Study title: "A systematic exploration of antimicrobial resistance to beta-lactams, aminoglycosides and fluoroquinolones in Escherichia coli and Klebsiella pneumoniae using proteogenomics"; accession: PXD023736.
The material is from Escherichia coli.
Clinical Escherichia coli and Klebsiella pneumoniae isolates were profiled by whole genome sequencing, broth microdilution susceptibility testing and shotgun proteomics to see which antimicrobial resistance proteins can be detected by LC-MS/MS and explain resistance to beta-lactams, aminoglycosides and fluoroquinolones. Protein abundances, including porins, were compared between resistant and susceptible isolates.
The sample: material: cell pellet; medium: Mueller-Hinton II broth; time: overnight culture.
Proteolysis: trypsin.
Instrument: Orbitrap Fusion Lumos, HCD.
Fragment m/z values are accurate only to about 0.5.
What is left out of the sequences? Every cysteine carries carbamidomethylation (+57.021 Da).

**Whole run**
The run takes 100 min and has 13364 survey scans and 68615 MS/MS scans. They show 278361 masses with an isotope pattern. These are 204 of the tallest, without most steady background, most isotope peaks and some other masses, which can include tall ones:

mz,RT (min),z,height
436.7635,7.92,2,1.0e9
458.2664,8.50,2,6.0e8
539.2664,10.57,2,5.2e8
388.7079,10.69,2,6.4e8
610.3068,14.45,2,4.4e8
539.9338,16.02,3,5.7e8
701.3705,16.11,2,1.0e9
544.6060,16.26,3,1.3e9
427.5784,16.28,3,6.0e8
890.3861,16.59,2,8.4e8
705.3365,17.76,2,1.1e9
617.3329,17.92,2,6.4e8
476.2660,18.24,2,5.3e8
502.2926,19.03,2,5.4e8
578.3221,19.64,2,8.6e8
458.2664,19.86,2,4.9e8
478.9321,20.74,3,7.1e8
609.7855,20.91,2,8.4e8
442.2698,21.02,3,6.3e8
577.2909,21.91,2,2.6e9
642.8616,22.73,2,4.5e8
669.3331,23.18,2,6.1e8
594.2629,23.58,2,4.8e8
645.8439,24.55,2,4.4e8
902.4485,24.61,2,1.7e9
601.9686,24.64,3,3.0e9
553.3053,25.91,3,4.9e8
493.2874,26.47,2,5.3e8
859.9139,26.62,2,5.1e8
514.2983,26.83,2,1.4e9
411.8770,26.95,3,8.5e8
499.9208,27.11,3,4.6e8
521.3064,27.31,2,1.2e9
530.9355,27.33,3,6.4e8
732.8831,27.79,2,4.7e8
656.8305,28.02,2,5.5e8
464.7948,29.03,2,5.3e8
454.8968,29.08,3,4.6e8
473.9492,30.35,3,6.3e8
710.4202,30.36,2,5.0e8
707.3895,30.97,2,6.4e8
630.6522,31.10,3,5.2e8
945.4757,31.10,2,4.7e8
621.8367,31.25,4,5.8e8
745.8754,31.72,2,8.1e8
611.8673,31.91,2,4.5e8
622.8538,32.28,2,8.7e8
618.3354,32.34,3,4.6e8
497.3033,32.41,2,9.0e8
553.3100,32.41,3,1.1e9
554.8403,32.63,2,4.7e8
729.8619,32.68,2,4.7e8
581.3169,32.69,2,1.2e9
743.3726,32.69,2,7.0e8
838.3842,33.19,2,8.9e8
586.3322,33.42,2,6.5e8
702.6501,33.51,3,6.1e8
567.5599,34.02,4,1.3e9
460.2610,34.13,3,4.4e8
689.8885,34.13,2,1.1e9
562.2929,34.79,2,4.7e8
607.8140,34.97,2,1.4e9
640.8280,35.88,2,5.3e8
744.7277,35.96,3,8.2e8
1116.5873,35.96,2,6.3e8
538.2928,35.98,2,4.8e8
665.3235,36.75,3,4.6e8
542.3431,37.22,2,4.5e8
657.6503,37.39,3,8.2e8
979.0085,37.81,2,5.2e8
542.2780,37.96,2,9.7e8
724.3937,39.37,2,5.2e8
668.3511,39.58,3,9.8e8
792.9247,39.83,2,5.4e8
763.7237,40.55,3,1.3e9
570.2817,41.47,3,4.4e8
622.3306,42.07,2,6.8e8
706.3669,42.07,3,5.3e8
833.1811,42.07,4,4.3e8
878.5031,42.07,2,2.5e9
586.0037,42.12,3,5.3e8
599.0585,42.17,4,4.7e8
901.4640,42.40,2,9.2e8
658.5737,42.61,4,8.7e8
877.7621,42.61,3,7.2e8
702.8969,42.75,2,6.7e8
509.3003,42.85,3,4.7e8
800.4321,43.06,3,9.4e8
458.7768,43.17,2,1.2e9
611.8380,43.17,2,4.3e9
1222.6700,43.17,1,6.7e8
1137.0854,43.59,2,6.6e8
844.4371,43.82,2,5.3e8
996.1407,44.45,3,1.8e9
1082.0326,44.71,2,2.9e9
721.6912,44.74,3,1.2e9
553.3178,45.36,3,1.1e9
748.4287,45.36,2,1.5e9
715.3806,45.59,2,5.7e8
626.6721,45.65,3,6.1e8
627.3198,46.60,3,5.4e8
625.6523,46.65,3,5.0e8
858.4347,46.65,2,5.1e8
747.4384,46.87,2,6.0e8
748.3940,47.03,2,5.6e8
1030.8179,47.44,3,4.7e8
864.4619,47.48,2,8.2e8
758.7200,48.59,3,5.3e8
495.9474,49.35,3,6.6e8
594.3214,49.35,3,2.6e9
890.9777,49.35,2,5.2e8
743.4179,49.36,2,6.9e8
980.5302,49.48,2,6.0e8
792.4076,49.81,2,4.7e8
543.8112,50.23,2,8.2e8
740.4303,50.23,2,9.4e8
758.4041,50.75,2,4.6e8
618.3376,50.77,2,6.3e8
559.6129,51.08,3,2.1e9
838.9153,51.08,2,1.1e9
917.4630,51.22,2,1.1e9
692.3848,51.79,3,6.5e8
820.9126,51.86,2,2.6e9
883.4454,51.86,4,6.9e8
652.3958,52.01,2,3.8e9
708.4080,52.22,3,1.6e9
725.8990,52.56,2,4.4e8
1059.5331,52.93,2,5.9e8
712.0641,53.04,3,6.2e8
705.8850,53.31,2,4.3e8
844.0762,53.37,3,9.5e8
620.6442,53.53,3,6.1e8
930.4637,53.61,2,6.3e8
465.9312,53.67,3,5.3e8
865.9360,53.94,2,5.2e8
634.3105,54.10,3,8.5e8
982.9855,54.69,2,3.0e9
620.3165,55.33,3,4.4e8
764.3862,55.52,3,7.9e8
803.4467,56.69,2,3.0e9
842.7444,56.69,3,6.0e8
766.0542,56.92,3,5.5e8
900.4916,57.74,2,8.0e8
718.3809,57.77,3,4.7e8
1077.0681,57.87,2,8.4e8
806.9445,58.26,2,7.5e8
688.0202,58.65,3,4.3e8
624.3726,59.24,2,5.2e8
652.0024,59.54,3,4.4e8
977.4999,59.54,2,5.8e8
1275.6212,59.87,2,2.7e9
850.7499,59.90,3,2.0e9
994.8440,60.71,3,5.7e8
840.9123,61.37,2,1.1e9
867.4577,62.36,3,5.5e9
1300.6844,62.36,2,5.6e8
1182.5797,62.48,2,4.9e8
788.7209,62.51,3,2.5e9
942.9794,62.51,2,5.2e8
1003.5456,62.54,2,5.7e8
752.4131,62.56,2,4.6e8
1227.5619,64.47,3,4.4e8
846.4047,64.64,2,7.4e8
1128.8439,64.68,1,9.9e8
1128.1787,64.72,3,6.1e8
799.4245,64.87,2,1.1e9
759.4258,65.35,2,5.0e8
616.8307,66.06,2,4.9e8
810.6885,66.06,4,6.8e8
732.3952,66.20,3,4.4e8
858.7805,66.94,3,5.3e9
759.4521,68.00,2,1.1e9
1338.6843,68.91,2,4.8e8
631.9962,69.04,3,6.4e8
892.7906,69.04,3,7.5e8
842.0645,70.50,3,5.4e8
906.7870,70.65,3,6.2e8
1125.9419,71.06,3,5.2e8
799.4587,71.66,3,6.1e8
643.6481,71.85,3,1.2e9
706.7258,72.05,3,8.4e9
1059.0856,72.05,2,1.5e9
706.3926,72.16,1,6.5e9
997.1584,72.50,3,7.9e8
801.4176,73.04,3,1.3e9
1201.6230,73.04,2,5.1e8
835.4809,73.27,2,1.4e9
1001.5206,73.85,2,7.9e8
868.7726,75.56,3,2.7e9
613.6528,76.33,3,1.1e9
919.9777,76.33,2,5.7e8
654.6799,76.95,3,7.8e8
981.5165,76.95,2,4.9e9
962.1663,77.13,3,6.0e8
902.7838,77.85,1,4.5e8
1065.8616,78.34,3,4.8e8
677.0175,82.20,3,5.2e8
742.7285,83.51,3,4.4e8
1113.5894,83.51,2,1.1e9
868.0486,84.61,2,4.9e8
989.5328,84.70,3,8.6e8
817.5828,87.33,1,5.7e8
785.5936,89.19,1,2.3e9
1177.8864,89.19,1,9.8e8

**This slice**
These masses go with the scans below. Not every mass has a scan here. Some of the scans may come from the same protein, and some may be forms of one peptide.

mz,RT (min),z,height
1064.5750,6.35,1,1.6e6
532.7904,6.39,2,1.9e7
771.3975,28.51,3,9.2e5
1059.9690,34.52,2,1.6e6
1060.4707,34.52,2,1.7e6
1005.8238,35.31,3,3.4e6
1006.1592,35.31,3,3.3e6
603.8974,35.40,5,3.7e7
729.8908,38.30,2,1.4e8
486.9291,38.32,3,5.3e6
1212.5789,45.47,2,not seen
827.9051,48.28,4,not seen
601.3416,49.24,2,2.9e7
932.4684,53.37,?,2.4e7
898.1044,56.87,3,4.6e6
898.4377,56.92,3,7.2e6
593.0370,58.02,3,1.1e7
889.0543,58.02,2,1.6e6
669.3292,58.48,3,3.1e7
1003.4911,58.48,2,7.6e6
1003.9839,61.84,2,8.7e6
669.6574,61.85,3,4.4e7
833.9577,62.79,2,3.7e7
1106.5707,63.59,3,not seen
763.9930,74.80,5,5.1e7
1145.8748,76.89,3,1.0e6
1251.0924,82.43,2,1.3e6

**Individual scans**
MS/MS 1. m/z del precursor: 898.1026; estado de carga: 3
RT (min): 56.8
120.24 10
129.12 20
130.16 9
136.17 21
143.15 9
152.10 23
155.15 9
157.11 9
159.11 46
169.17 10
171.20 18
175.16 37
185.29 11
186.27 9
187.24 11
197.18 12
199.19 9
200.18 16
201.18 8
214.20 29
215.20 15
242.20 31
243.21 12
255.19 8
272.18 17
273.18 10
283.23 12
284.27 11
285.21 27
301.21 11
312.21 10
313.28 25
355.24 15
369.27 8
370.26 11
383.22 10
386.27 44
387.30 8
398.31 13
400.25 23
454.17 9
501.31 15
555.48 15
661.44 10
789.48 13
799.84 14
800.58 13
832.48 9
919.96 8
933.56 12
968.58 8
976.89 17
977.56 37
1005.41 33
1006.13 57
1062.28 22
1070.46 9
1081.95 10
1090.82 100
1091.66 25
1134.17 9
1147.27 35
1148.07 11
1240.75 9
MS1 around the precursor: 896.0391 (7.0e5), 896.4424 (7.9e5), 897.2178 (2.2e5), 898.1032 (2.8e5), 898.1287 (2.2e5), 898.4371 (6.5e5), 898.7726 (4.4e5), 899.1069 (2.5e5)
Annotation: 175.16 -> y1 | 370.26 -> y6++ | 555.48 -> y9++ | 661.44 -> y11++ | 799.84 -> y13++ | 976.89 -> y16++ | 1005.41 -> y17++ | 1062.28 -> y18++ | 1090.82 -> y19++ | 1147.27 -> y20++ | 214.20 -> b2 | 400.25 -> b3 | 157.11 -> y1-H2O | 272.18 -> y2-H2O | 197.18 -> b2-NH3 | 383.22 -> b3-NH3 | 120.24 -> F immonium | 136.17 -> Y immonium | 159.11 -> W immonium
Peptide call: VNWLGLGPQENYPDRLTAACFDR
Assignment confidence: 0.99
From: Beta-galactosidase (lacZ, P00722)

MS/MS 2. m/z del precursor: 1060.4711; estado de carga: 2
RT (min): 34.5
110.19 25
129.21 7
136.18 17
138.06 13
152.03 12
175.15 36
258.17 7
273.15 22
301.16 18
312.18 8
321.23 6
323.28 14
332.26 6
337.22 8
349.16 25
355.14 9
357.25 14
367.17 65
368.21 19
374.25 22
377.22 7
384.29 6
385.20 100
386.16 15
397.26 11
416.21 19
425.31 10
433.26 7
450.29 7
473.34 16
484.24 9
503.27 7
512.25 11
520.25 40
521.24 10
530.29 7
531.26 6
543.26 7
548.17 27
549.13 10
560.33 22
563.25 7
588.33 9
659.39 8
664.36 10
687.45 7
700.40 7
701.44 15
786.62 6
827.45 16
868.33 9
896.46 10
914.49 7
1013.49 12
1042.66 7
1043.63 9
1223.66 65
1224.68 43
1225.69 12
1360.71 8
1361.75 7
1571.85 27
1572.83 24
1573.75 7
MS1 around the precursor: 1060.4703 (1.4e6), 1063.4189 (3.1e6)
Annotation: 175.15 -> y1 | 450.29 -> y3 | 563.25 -> y4 | 664.36 -> y5 | 827.45 -> y6 | 1013.49 -> y7 | 1223.66 -> y9 | 1360.71 -> y10 | 1571.85 -> y12 | 786.62 -> y12++ | 385.20 -> b3 | 548.17 -> b4 | 896.46 -> b7 | 273.15 -> y2-NH3 | 433.26 -> y3-NH3 | 367.17 -> b3-H2O | 530.29 -> b4-H2O | 357.25 -> a3 | 520.25 -> a4 | 868.33 -> a7 or y13++ | 110.19 -> H immonium | 136.18 -> Y immonium | 368.21 -> b3-H2O iso1 | 386.16 -> b3 iso1 | 549.13 -> b4 iso1 | 1224.68 -> y9 iso1 | 1361.75 -> y10 iso1 | 1572.83 -> y12 iso1
Peptide call: CSHYPNHPLWYTLCDR as its M+1 isotope
Assignment confidence: 0.99
From: Beta-galactosidase (lacZ, P00722)

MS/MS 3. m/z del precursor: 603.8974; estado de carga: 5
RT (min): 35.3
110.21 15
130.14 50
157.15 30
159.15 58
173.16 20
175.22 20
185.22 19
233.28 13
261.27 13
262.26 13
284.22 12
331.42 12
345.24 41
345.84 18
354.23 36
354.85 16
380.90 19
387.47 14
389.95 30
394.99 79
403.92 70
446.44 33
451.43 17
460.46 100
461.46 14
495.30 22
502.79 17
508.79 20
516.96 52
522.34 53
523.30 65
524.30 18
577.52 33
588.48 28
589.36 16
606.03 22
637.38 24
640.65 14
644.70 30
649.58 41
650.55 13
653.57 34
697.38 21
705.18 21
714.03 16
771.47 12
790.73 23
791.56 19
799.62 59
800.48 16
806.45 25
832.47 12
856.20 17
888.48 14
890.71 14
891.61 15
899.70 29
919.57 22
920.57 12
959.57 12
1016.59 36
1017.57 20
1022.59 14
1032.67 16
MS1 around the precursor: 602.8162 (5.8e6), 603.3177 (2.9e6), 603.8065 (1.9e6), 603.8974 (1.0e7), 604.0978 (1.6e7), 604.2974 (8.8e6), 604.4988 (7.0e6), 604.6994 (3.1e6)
Annotation: 175.22 -> y1 | 522.34 -> y4 | 637.38 -> y5 | 888.48 -> y7 | 959.57 -> y8 | 1016.59 -> y9 | 577.52 -> y10++ | 606.03 -> y11++ | 649.58 -> y12++ | 714.03 -> y13++ | 799.62 -> y15++ | 899.70 -> y17++ | 523.30 -> b4 | 354.23 -> b6++ | 806.45 -> b7 | 403.92 -> b7++ | 919.57 -> b8 | 460.46 -> b8++ | 1032.67 -> b9 | 516.96 -> b9++ | 653.57 -> b11++ | 157.15 -> y1-H2O | 495.30 -> a4 | 451.43 -> y3 or b8-H2O++ | 110.21 -> H immonium | 159.15 -> W immonium | 524.30 -> b4 iso1 | 920.57 -> b8 iso1 | 1017.57 -> y9 iso1
Peptide call: DRNHPSVIIWSLGNESGHGANHDALYR
Assignment confidence: 0.99
From: Beta-galactosidase (lacZ, P00722)

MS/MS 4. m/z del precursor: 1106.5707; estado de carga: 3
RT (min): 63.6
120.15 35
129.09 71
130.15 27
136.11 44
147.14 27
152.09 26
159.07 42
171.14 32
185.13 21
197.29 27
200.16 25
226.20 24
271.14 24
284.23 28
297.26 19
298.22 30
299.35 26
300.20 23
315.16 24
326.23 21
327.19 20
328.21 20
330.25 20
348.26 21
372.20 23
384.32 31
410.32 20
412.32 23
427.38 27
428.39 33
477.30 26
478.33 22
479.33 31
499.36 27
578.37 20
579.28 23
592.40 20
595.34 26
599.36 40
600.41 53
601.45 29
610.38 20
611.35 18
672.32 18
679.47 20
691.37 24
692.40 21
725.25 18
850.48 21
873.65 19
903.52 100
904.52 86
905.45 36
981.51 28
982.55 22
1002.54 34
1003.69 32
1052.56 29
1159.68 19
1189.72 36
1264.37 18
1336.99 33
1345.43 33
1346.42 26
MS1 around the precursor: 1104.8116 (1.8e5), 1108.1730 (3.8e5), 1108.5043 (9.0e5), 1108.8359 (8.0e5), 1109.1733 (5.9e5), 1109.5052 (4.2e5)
Annotation: 147.14 -> y1 | 479.33 -> y5 | 592.40 -> y6 | 679.47 -> y7 | 850.48 -> y9 | 981.51 -> y10 | 1052.56 -> y11 | 1189.72 -> y12 | 595.34 -> y12++ | 1345.43 -> y25++ | 315.16 -> b2 | 428.39 -> b3 | 129.09 -> y1-H2O | 200.16 -> y2-H2O | 348.26 -> y3-NH3 | 297.26 -> b2-H2O | 298.22 -> b2-NH3 | 410.32 -> b3-H2O | 610.38 -> b5-H2O | 1159.68 -> b20-H2O++ | 600.41 -> a5 | 120.15 -> F immonium | 136.11 -> Y immonium | 159.07 -> W immonium | 982.55 -> y10 iso1
Peptide call: KWLSLPGETRPLILCEYAHAMGNSLGGFAK as its M+1 isotope
Assignment confidence: 0.40
Close rivals: something unlisted (0.60)
From: Beta-galactosidase (lacZ, P00722), if the peptide is right

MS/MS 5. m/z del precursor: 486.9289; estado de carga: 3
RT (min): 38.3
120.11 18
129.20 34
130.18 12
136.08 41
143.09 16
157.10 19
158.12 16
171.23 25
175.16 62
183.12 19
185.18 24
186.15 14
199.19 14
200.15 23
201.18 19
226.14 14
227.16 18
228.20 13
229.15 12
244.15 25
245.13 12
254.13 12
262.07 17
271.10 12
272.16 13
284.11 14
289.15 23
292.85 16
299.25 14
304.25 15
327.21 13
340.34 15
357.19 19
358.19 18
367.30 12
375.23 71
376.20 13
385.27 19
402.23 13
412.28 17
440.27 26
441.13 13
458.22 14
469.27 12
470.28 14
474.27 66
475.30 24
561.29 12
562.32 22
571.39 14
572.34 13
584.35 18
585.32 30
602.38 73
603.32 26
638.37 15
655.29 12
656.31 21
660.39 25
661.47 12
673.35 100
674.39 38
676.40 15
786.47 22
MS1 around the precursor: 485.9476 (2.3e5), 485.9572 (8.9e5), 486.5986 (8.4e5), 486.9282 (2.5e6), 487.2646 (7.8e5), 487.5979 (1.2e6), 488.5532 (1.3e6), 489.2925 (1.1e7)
Annotation: 175.16 -> y1 | 304.25 -> y2 | 375.23 -> y3 | 474.27 -> y4 | 602.38 -> y5 | 171.23 -> b2 | 385.27 -> b4 | 157.10 -> y1-H2O | 584.35 -> y5-H2O | 585.32 -> y5-NH3 | 367.30 -> b4-H2O | 786.47 -> y7 or b7 | 376.20 -> y3 iso1 | 475.30 -> y4 iso1 | 603.32 -> y5 iso1
Peptide call: IGLTCQLAQVAER
Assignment confidence: 0.99
From: a variant or close relative of Beta-galactosidase (lacZ, P00722)

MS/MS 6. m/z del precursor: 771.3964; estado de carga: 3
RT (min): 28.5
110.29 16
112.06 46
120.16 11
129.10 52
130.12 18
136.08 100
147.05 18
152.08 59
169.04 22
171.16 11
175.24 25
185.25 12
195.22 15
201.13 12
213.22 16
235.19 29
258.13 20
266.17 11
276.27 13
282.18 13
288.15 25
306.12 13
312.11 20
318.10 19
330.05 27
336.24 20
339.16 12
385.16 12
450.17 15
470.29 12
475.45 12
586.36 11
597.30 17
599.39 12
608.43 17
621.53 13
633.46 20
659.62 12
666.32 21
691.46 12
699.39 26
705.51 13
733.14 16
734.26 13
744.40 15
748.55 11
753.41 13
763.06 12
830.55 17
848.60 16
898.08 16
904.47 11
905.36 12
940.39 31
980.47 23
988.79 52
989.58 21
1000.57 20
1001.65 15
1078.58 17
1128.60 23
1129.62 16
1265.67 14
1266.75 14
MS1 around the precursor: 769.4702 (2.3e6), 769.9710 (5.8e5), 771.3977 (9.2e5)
Annotation: 175.24 -> y1 | 450.17 -> y3 | 597.30 -> y4 | 744.40 -> y5 | 1000.57 -> y7 | 1128.60 -> y8 | 1265.67 -> y9 | 633.46 -> y9++ | 733.14 -> y11++ | 904.47 -> y14++ | 940.39 -> y15++ | 988.79 -> y16++ | 659.62 -> y16+++ | 336.24 -> b3 | 599.39 -> b6-H2O | 171.16 -> a2 | 110.29 -> H immonium | 120.16 -> F immonium | 1001.65 -> y7 iso1 | 1129.62 -> y8 iso1
Peptide call: TPHPALTEAKHQQQFFQFR as its M+1 isotope
Assignment confidence: 0.95
From: Beta-galactosidase (lacZ, P00722)

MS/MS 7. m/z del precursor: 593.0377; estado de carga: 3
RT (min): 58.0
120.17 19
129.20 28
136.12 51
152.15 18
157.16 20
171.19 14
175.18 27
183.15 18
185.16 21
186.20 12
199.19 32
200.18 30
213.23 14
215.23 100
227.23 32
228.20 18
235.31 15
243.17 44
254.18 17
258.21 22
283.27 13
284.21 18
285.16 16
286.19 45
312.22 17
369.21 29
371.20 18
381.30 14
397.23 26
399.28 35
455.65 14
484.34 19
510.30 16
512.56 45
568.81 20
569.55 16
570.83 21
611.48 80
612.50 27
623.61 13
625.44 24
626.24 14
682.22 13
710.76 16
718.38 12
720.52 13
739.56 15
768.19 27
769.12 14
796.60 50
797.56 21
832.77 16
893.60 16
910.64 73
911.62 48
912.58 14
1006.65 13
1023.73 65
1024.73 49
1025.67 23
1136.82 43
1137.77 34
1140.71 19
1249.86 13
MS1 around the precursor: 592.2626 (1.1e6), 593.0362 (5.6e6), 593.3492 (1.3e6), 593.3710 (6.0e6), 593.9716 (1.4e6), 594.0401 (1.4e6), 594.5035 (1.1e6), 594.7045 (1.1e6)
Annotation: 175.18 -> y1 | 611.48 -> y5 | 739.56 -> y6 | 796.60 -> y7 | 910.64 -> y8 | 1023.73 -> y9 | 512.56 -> y9++ | 1136.82 -> y10 | 568.81 -> y10++ | 1249.86 -> y11 | 625.44 -> y11++ | 682.22 -> y12++ | 710.76 -> y13++ | 768.19 -> y14++ | 832.77 -> y15++ | 243.17 -> b2 | 157.16 -> y1-H2O | 893.60 -> y8-NH3 | 1006.65 -> y9-NH3 | 397.23 -> b4-H2O | 510.30 -> b5-H2O | 623.61 -> b12-H2O++ | 215.23 -> a2 | 612.50 -> y5 iso1 | 797.56 -> y7 iso1 | 911.62 -> y8 iso1 | 1024.73 -> y9 iso1 | 1137.77 -> y10 iso1
Peptide call: IEN(deam)GLLLLNGKPLLIR
Assignment confidence: 0.90
From: Beta-galactosidase (lacZ, P00722)

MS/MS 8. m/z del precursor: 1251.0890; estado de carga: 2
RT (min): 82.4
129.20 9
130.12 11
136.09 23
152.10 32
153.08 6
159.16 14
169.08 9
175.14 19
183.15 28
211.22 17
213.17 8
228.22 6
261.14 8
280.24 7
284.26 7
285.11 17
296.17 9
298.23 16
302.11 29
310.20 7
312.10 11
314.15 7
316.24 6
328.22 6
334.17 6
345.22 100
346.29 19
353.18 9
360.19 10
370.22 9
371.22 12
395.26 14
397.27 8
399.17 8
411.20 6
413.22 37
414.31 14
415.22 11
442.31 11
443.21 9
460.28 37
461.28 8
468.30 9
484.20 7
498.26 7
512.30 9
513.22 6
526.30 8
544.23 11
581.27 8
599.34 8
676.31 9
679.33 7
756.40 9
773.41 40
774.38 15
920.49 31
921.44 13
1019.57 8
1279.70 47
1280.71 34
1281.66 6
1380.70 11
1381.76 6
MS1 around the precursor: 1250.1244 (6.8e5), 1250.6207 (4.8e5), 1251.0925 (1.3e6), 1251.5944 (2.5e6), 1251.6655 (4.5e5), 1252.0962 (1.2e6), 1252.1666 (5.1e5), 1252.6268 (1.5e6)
Annotation: 175.14 -> y1 | 345.22 -> y3 | 460.28 -> y4 | 676.31 -> y6 | 773.41 -> y7 | 920.49 -> y8 | 1019.57 -> y9 | 1279.70 -> y11 | 1380.70 -> y12 | 302.11 -> b2 | 415.22 -> b3 | 512.30 -> b4 | 328.22 -> y3-NH3 | 442.31 -> y4-H2O | 756.40 -> y7-NH3 | 284.26 -> b2-H2O | 285.11 -> b2-NH3 | 397.27 -> b3-H2O | 484.20 -> a4 | 136.09 -> Y immonium | 461.28 -> y4 iso1 | 774.38 -> y7 iso1 | 921.44 -> y8 iso1 | 1280.71 -> y11 iso1 | 1381.76 -> y12 iso1
Peptide call: WDLPLSDMYTPYVFPSEN(deam)GLR
Assignment confidence: 0.95
From: Beta-galactosidase (lacZ, P00722)

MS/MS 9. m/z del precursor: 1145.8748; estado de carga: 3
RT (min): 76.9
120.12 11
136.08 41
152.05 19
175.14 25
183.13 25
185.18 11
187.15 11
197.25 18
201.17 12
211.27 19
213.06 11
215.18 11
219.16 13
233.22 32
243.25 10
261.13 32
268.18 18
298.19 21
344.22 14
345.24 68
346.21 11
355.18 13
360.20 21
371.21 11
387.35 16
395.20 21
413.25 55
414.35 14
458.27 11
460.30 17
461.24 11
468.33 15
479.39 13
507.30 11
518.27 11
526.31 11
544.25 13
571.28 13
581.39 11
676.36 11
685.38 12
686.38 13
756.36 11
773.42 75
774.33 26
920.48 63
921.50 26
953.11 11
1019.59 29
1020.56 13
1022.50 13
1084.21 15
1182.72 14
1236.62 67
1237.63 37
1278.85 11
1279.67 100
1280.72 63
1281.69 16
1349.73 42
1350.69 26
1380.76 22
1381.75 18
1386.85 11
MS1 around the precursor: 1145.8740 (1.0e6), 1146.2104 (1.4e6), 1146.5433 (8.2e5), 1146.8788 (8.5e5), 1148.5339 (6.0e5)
Relative to scan 8, the neutral mass is about 934.44 Da heavier. Recurring here: scan 8's y3, y4, y6, y7, y8, y9, y11 and y12. Shifted by that mass: scan 8's b2 to 1236.62 (b10 here), b3 to 1349.73 (b11 here).
Annotation: 175.14 -> y1 | 345.24 -> y3 | 460.30 -> y4 | 676.36 -> y6 | 773.42 -> y7 | 387.35 -> y7++ | 920.48 -> y8 | 1019.59 -> y9 | 1182.72 -> y10 | 1279.67 -> y11 | 1380.76 -> y12 | 1386.85 -> y23++ | 215.18 -> b2 | 468.33 -> b8++ | 1236.62 -> b10 | 1349.73 -> b11 | 571.28 -> y5-H2O | 756.36 -> y7-NH3 | 197.25 -> b2-H2O | 268.18 -> b3-H2O | 187.15 -> a2 | 120.12 -> F immonium | 136.08 -> Y immonium | 774.33 -> y7 iso1 | 921.50 -> y8 iso1 | 1020.56 -> y9 iso1 | 1237.63 -> b10 iso1 | 1280.72 -> y11 iso1 | 1350.69 -> b11 iso1 | 1381.75 -> y12 iso1
Peptide call: LTAACFDRWDLPLSDMYTPYVFPSEN(deam)GLR
Assignment confidence: 0.98
From: Beta-galactosidase (lacZ, P00722)

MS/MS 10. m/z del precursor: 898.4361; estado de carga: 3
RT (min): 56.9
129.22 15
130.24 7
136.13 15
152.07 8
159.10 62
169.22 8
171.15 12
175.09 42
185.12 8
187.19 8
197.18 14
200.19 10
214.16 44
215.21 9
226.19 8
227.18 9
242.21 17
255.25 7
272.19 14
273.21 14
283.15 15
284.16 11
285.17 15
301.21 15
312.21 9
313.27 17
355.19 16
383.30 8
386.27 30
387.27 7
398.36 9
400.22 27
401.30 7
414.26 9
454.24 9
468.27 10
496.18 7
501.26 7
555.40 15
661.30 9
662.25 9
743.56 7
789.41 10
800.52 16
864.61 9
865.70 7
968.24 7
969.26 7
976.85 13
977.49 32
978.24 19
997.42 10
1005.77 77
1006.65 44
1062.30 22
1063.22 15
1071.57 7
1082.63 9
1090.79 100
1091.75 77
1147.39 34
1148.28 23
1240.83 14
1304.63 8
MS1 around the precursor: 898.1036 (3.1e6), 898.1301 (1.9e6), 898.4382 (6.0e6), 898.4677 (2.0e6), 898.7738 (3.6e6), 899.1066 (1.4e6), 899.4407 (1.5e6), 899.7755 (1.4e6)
Against scan 1, this peptide measures about 1.00 Da heavier. Shared peaks include that scan's b2, b3, y1, y9++, y11++, y17++, y19++ and y20++.
Annotation: 175.09 -> y1 | 555.40 -> y9++ | 661.30 -> y11++ | 800.52 -> y13++ | 977.49 -> y16++ | 1005.77 -> y17++ | 1090.79 -> y19++ | 1147.39 -> y20++ | 1240.83 -> y21++ | 214.16 -> b2 | 400.22 -> b3 | 978.24 -> b17++ | 272.19 -> y2-H2O | 1304.63 -> y11-NH3 | 197.18 -> b2-NH3 | 383.30 -> b3-NH3 | 496.18 -> b4-NH3 | 136.13 -> Y immonium | 159.10 -> W immonium | 401.30 -> b3 iso1
Peptide call: VNWLGLGPQEN(deam)YPDRLTAACFDR
Assignment confidence: 0.60
Close rivals: VNWLGLGPQENYPDRLTAACFDR as its M+1 isotope (0.25); VNWLGLGPQ(deam)ENYPDRLTAACFDR (0.05)
From: Beta-galactosidase (lacZ, P00722)

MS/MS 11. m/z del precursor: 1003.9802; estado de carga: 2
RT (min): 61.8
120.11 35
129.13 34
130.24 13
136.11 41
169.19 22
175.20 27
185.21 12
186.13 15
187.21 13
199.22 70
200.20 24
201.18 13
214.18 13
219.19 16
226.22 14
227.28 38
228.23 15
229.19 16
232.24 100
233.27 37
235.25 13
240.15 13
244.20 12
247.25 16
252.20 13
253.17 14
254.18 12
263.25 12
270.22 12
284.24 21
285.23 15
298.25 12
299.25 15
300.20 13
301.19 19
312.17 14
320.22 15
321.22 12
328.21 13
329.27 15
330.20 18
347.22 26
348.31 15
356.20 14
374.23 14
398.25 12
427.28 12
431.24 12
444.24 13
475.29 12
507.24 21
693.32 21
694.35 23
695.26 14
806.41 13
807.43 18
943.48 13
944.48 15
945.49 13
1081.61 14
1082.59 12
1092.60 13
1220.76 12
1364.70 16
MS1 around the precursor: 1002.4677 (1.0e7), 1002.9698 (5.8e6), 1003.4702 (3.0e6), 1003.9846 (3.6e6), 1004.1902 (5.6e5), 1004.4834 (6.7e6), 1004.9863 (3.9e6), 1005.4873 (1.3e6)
Annotation: 175.20 -> y1 | 232.24 -> y2 | 347.22 -> y3 | 507.24 -> y4 | 693.32 -> y5 | 806.41 -> y6 | 943.48 -> y7 | 227.28 -> b2 | 374.23 -> b3 | 214.18 -> y2-H2O | 329.27 -> y3-H2O | 330.20 -> y3-NH3 | 356.20 -> b3-H2O | 199.22 -> a2 | 120.11 -> F immonium
Peptide call: IIFDGVNSAFHLWCN(deam)GR
Assignment confidence: 0.99
From: Beta-galactosidase (lacZ, P00722)

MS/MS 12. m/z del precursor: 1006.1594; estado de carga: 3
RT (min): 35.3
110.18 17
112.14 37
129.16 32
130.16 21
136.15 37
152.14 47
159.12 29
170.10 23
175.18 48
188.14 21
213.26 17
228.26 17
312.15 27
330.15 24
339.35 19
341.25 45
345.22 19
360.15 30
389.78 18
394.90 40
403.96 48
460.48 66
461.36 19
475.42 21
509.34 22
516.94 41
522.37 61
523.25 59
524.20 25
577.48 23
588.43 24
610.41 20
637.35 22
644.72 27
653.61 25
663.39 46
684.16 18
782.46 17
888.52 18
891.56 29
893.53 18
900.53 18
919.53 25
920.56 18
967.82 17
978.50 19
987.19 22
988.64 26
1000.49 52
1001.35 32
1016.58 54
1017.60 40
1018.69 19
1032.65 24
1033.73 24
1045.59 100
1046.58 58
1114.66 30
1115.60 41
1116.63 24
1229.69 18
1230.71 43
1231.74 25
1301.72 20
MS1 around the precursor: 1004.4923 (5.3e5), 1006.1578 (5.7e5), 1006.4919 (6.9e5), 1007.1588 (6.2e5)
Annotation: 175.18 -> y1 | 522.37 -> y4 | 637.35 -> y5 | 888.52 -> y7 | 1016.58 -> y9 | 577.48 -> y10++ | 967.82 -> y26+++ | 403.96 -> b7++ | 919.53 -> b8 | 460.48 -> b8++ | 1032.65 -> b9 | 516.94 -> b9++ | 653.61 -> b11++ | 1000.49 -> b18++ | 110.18 -> H immonium | 136.15 -> Y immonium | 159.12 -> W immonium | 920.56 -> b8 iso1 | 1017.60 -> y9 iso1
Peptide call: DRNHPSVIIWSLGNESGHGANHDALYR as its M+1 isotope
Assignment confidence: 0.90
From: Beta-galactosidase (lacZ, P00722)

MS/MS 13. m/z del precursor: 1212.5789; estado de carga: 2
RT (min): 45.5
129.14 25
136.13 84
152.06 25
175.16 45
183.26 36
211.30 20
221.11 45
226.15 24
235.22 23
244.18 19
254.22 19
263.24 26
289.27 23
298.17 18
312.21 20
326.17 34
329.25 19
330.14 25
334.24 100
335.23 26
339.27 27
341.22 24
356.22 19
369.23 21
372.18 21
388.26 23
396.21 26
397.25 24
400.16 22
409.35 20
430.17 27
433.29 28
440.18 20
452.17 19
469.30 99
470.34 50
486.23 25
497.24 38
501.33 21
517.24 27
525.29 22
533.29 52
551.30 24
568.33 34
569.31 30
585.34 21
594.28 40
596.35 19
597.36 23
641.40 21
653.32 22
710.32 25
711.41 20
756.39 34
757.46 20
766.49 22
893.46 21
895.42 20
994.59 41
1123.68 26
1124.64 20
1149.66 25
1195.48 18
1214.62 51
Annotation: 175.16 -> y1 | 289.27 -> y2 | 533.29 -> y4 | 594.28 -> y10++ | 221.11 -> b2 | 334.24 -> b3 | 497.24 -> b4 | 596.35 -> b5 | 469.30 -> a4 | 568.33 -> a5
Peptide call: YGLYVVDEANIETHGMVPM(ox)NR
Assignment confidence: 0.45
Close rivals: YGLYVVDEANIETHGM(ox)VPMNR (0.40)
Same sequence; the site is what is uncertain.
From: Beta-galactosidase (lacZ, P00722)

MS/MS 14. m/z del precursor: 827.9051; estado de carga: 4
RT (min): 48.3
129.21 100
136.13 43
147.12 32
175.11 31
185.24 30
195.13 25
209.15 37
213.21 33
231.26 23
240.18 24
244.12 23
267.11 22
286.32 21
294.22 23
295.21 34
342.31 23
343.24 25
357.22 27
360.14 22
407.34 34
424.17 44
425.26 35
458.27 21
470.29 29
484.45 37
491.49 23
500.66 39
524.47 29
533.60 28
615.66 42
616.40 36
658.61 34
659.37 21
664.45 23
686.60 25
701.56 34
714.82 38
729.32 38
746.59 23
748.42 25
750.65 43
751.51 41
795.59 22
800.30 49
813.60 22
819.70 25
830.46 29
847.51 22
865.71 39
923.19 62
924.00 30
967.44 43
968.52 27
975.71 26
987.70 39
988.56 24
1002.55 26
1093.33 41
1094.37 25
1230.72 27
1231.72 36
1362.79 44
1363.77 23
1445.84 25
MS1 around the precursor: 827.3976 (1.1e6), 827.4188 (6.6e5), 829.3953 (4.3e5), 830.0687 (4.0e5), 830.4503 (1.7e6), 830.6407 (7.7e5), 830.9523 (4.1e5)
Annotation: 147.12 -> y1 | 294.22 -> y2 | 407.34 -> y3 | 748.42 -> y6 | 975.71 -> y8 | 830.46 -> b7 | 967.44 -> b8 | 484.45 -> b8++ | 686.60 -> b12++ | 750.65 -> b13++ | 800.30 -> b14++ | 865.71 -> b15++ | 923.19 -> b16++ | 987.70 -> b17++ | 701.56 -> b18+++ | 129.21 -> a2 or y1-H2O | 968.52 -> b8 iso1
Peptide call: GVNRHEHHPLHGQVMDEQTMVQDILLM(ox)K
Assignment confidence: 0.98
From: Beta-galactosidase (lacZ, P00722)

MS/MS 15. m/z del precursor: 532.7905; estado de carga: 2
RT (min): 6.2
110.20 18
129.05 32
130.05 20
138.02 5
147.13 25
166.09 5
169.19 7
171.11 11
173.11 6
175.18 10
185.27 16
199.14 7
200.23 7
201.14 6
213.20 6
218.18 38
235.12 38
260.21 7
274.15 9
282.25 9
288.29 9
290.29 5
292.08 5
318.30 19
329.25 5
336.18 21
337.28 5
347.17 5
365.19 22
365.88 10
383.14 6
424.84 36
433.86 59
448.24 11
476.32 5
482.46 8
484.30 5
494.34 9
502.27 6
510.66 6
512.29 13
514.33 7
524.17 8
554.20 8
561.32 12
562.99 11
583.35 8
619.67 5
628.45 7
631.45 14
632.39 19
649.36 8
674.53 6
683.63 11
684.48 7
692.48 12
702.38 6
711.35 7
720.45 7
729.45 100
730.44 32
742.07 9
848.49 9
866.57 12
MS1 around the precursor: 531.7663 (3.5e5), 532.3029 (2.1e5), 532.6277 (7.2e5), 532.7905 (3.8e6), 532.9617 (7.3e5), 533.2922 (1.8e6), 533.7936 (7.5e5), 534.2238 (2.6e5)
Annotation: 147.13 -> y1 | 218.18 -> y2 | 347.17 -> y3 | 448.24 -> y4 | 561.32 -> y5 | 632.39 -> y6 | 729.45 -> y7 | 365.19 -> y7++ | 866.57 -> y8 | 433.86 -> y8++ | 482.46 -> y9++ | 199.14 -> b2 | 336.18 -> b3 | 129.05 -> y1-H2O | 200.23 -> y2-H2O | 329.25 -> y3-H2O | 711.35 -> y7-H2O | 848.49 -> y8-H2O | 318.30 -> b3-H2O | 171.11 -> a2 | 476.32 -> a5 | 110.20 -> H immonium | 730.44 -> y7 iso1
Peptide call: TPHPALTEAK
Assignment confidence: 0.99
From: Beta-galactosidase (lacZ, P00722)

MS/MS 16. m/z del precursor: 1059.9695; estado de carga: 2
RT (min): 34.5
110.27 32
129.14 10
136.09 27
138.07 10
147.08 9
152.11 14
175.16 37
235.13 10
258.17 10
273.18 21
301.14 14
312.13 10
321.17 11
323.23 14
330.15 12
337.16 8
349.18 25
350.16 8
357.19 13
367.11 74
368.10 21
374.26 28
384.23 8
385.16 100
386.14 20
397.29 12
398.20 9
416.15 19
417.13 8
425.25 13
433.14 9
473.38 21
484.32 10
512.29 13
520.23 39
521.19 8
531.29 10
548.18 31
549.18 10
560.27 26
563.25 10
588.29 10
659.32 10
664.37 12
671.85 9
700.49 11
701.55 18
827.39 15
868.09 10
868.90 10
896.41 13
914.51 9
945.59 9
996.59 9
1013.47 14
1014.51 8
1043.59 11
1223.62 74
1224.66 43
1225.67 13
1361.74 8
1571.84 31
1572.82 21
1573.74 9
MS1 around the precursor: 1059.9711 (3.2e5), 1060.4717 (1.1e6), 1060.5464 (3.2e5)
Annotation: 175.16 -> y1 | 563.25 -> y4 | 664.37 -> y5 | 827.39 -> y6 | 1013.47 -> y7 | 1223.62 -> y9 | 1571.84 -> y12 | 868.09 -> y13++ | 385.16 -> b3 | 548.18 -> b4 | 896.41 -> b7 | 273.18 -> y2-NH3 | 433.14 -> y3-NH3 | 367.11 -> b3-H2O | 357.19 -> a3 | 520.23 -> a4 | 110.27 -> H immonium | 136.09 -> Y immonium | 368.10 -> b3-H2O iso1 | 386.14 -> b3 iso1 | 549.18 -> b4 iso1 | 1014.51 -> y7 iso1 | 1224.66 -> y9 iso1 | 1572.82 -> y12 iso1
Peptide call: CSHYPNHPLWYTLCDR
Assignment confidence: 0.99
From: Beta-galactosidase (lacZ, P00722)

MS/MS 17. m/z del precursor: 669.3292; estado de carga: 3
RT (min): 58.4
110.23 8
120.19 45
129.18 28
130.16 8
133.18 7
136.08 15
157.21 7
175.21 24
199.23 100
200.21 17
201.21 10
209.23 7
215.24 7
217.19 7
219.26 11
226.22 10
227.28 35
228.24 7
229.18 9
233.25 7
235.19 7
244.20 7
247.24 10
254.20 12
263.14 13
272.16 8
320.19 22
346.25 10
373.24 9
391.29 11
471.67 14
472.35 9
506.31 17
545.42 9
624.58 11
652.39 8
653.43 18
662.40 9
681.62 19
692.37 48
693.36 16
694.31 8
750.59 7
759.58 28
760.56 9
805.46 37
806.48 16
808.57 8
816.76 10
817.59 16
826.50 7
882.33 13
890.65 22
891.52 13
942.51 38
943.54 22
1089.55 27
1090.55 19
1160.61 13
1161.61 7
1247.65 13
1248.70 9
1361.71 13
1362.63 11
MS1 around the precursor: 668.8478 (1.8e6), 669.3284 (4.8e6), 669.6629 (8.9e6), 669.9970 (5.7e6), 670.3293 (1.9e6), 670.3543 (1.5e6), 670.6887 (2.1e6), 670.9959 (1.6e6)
Annotation: 175.21 -> y1 | 346.25 -> y3 | 506.31 -> y4 | 692.37 -> y5 | 805.46 -> y6 | 942.51 -> y7 | 1089.55 -> y8 | 545.42 -> y8++ | 1160.61 -> y9 | 1247.65 -> y10 | 624.58 -> y10++ | 1361.71 -> y11 | 681.62 -> y11++ | 816.76 -> y14++ | 890.65 -> y15++ | 227.28 -> b2 | 157.21 -> y1-H2O | 215.24 -> y2-NH3 | 750.59 -> y13-H2O++ | 209.23 -> b2-H2O | 199.23 -> a2 | 759.58 -> y13++ or b7 | 110.23 -> H immonium | 120.19 -> F immonium | 693.36 -> y5 iso1 | 806.48 -> y6 iso1 | 943.54 -> y7 iso1 | 1090.55 -> y8 iso1 | 1161.61 -> y9 iso1 | 1248.70 -> y10 iso1 | 1362.63 -> y11 iso1
Peptide call: IIFDGVNSAFHLWCNGR
Assignment confidence: 0.99
From: Beta-galactosidase (lacZ, P00722)

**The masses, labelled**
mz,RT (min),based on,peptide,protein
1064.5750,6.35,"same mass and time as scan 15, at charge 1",TPHPALTEAK,lacZ
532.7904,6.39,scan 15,TPHPALTEAK,lacZ
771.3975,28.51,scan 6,TPHPALTEAKHQQQFFQFR as its M+1 isotope,lacZ
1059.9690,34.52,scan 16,CSHYPNHPLWYTLCDR,lacZ
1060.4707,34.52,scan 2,CSHYPNHPLWYTLCDR as its M+1 isotope,lacZ
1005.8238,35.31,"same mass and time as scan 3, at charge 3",DRNHPSVIIWSLGNESGHGANHDALYR,lacZ
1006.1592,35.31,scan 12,DRNHPSVIIWSLGNESGHGANHDALYR as its M+1 isotope,lacZ
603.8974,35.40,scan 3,DRNHPSVIIWSLGNESGHGANHDALYR,lacZ
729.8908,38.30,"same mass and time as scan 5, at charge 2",IGLTCQLAQVAER,a variant or close relative of lacZ
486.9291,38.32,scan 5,IGLTCQLAQVAER,a variant or close relative of lacZ
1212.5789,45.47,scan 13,YGLYVVDEANIETHGMVPM(ox)NR (site uncertain),lacZ
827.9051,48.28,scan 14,GVNRHEHHPLHGQVMDEQTMVQDILLM(ox)K,lacZ
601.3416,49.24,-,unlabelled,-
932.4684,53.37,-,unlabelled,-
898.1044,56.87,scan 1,VNWLGLGPQENYPDRLTAACFDR,lacZ
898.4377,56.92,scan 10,VNWLGLGPQEN(deam)YPDRLTAACFDR (modification uncertain),lacZ
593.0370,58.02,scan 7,IEN(deam)GLLLLNGKPLLIR,lacZ
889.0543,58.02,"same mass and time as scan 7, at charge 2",IEN(deam)GLLLLNGKPLLIR,lacZ
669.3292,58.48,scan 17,IIFDGVNSAFHLWCNGR,lacZ
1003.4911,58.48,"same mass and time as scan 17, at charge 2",IIFDGVNSAFHLWCNGR,lacZ
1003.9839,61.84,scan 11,IIFDGVNSAFHLWCN(deam)GR,lacZ
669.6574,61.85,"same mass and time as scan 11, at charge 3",IIFDGVNSAFHLWCN(deam)GR,lacZ
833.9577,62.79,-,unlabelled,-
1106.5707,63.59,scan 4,KWLSLPGETRPLILCEYAHAMGNSLGGFAK as its M+1 isotope (only a guess),"lacZ, if the peptide is right"
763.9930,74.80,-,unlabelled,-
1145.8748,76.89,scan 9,LTAACFDRWDLPLSDMYTPYVFPSEN(deam)GLR,lacZ
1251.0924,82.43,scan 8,WDLPLSDMYTPYVFPSEN(deam)GLR,lacZ

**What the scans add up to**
- Scans 1, 2, 3, 5, 6, 7, 8, 9, 10, 11, 12, 13, 14, 15, 16 and 17: 12 peptides of Beta-galactosidase (lacZ, P00722) or of its close relatives. Scan 4 may belong here too.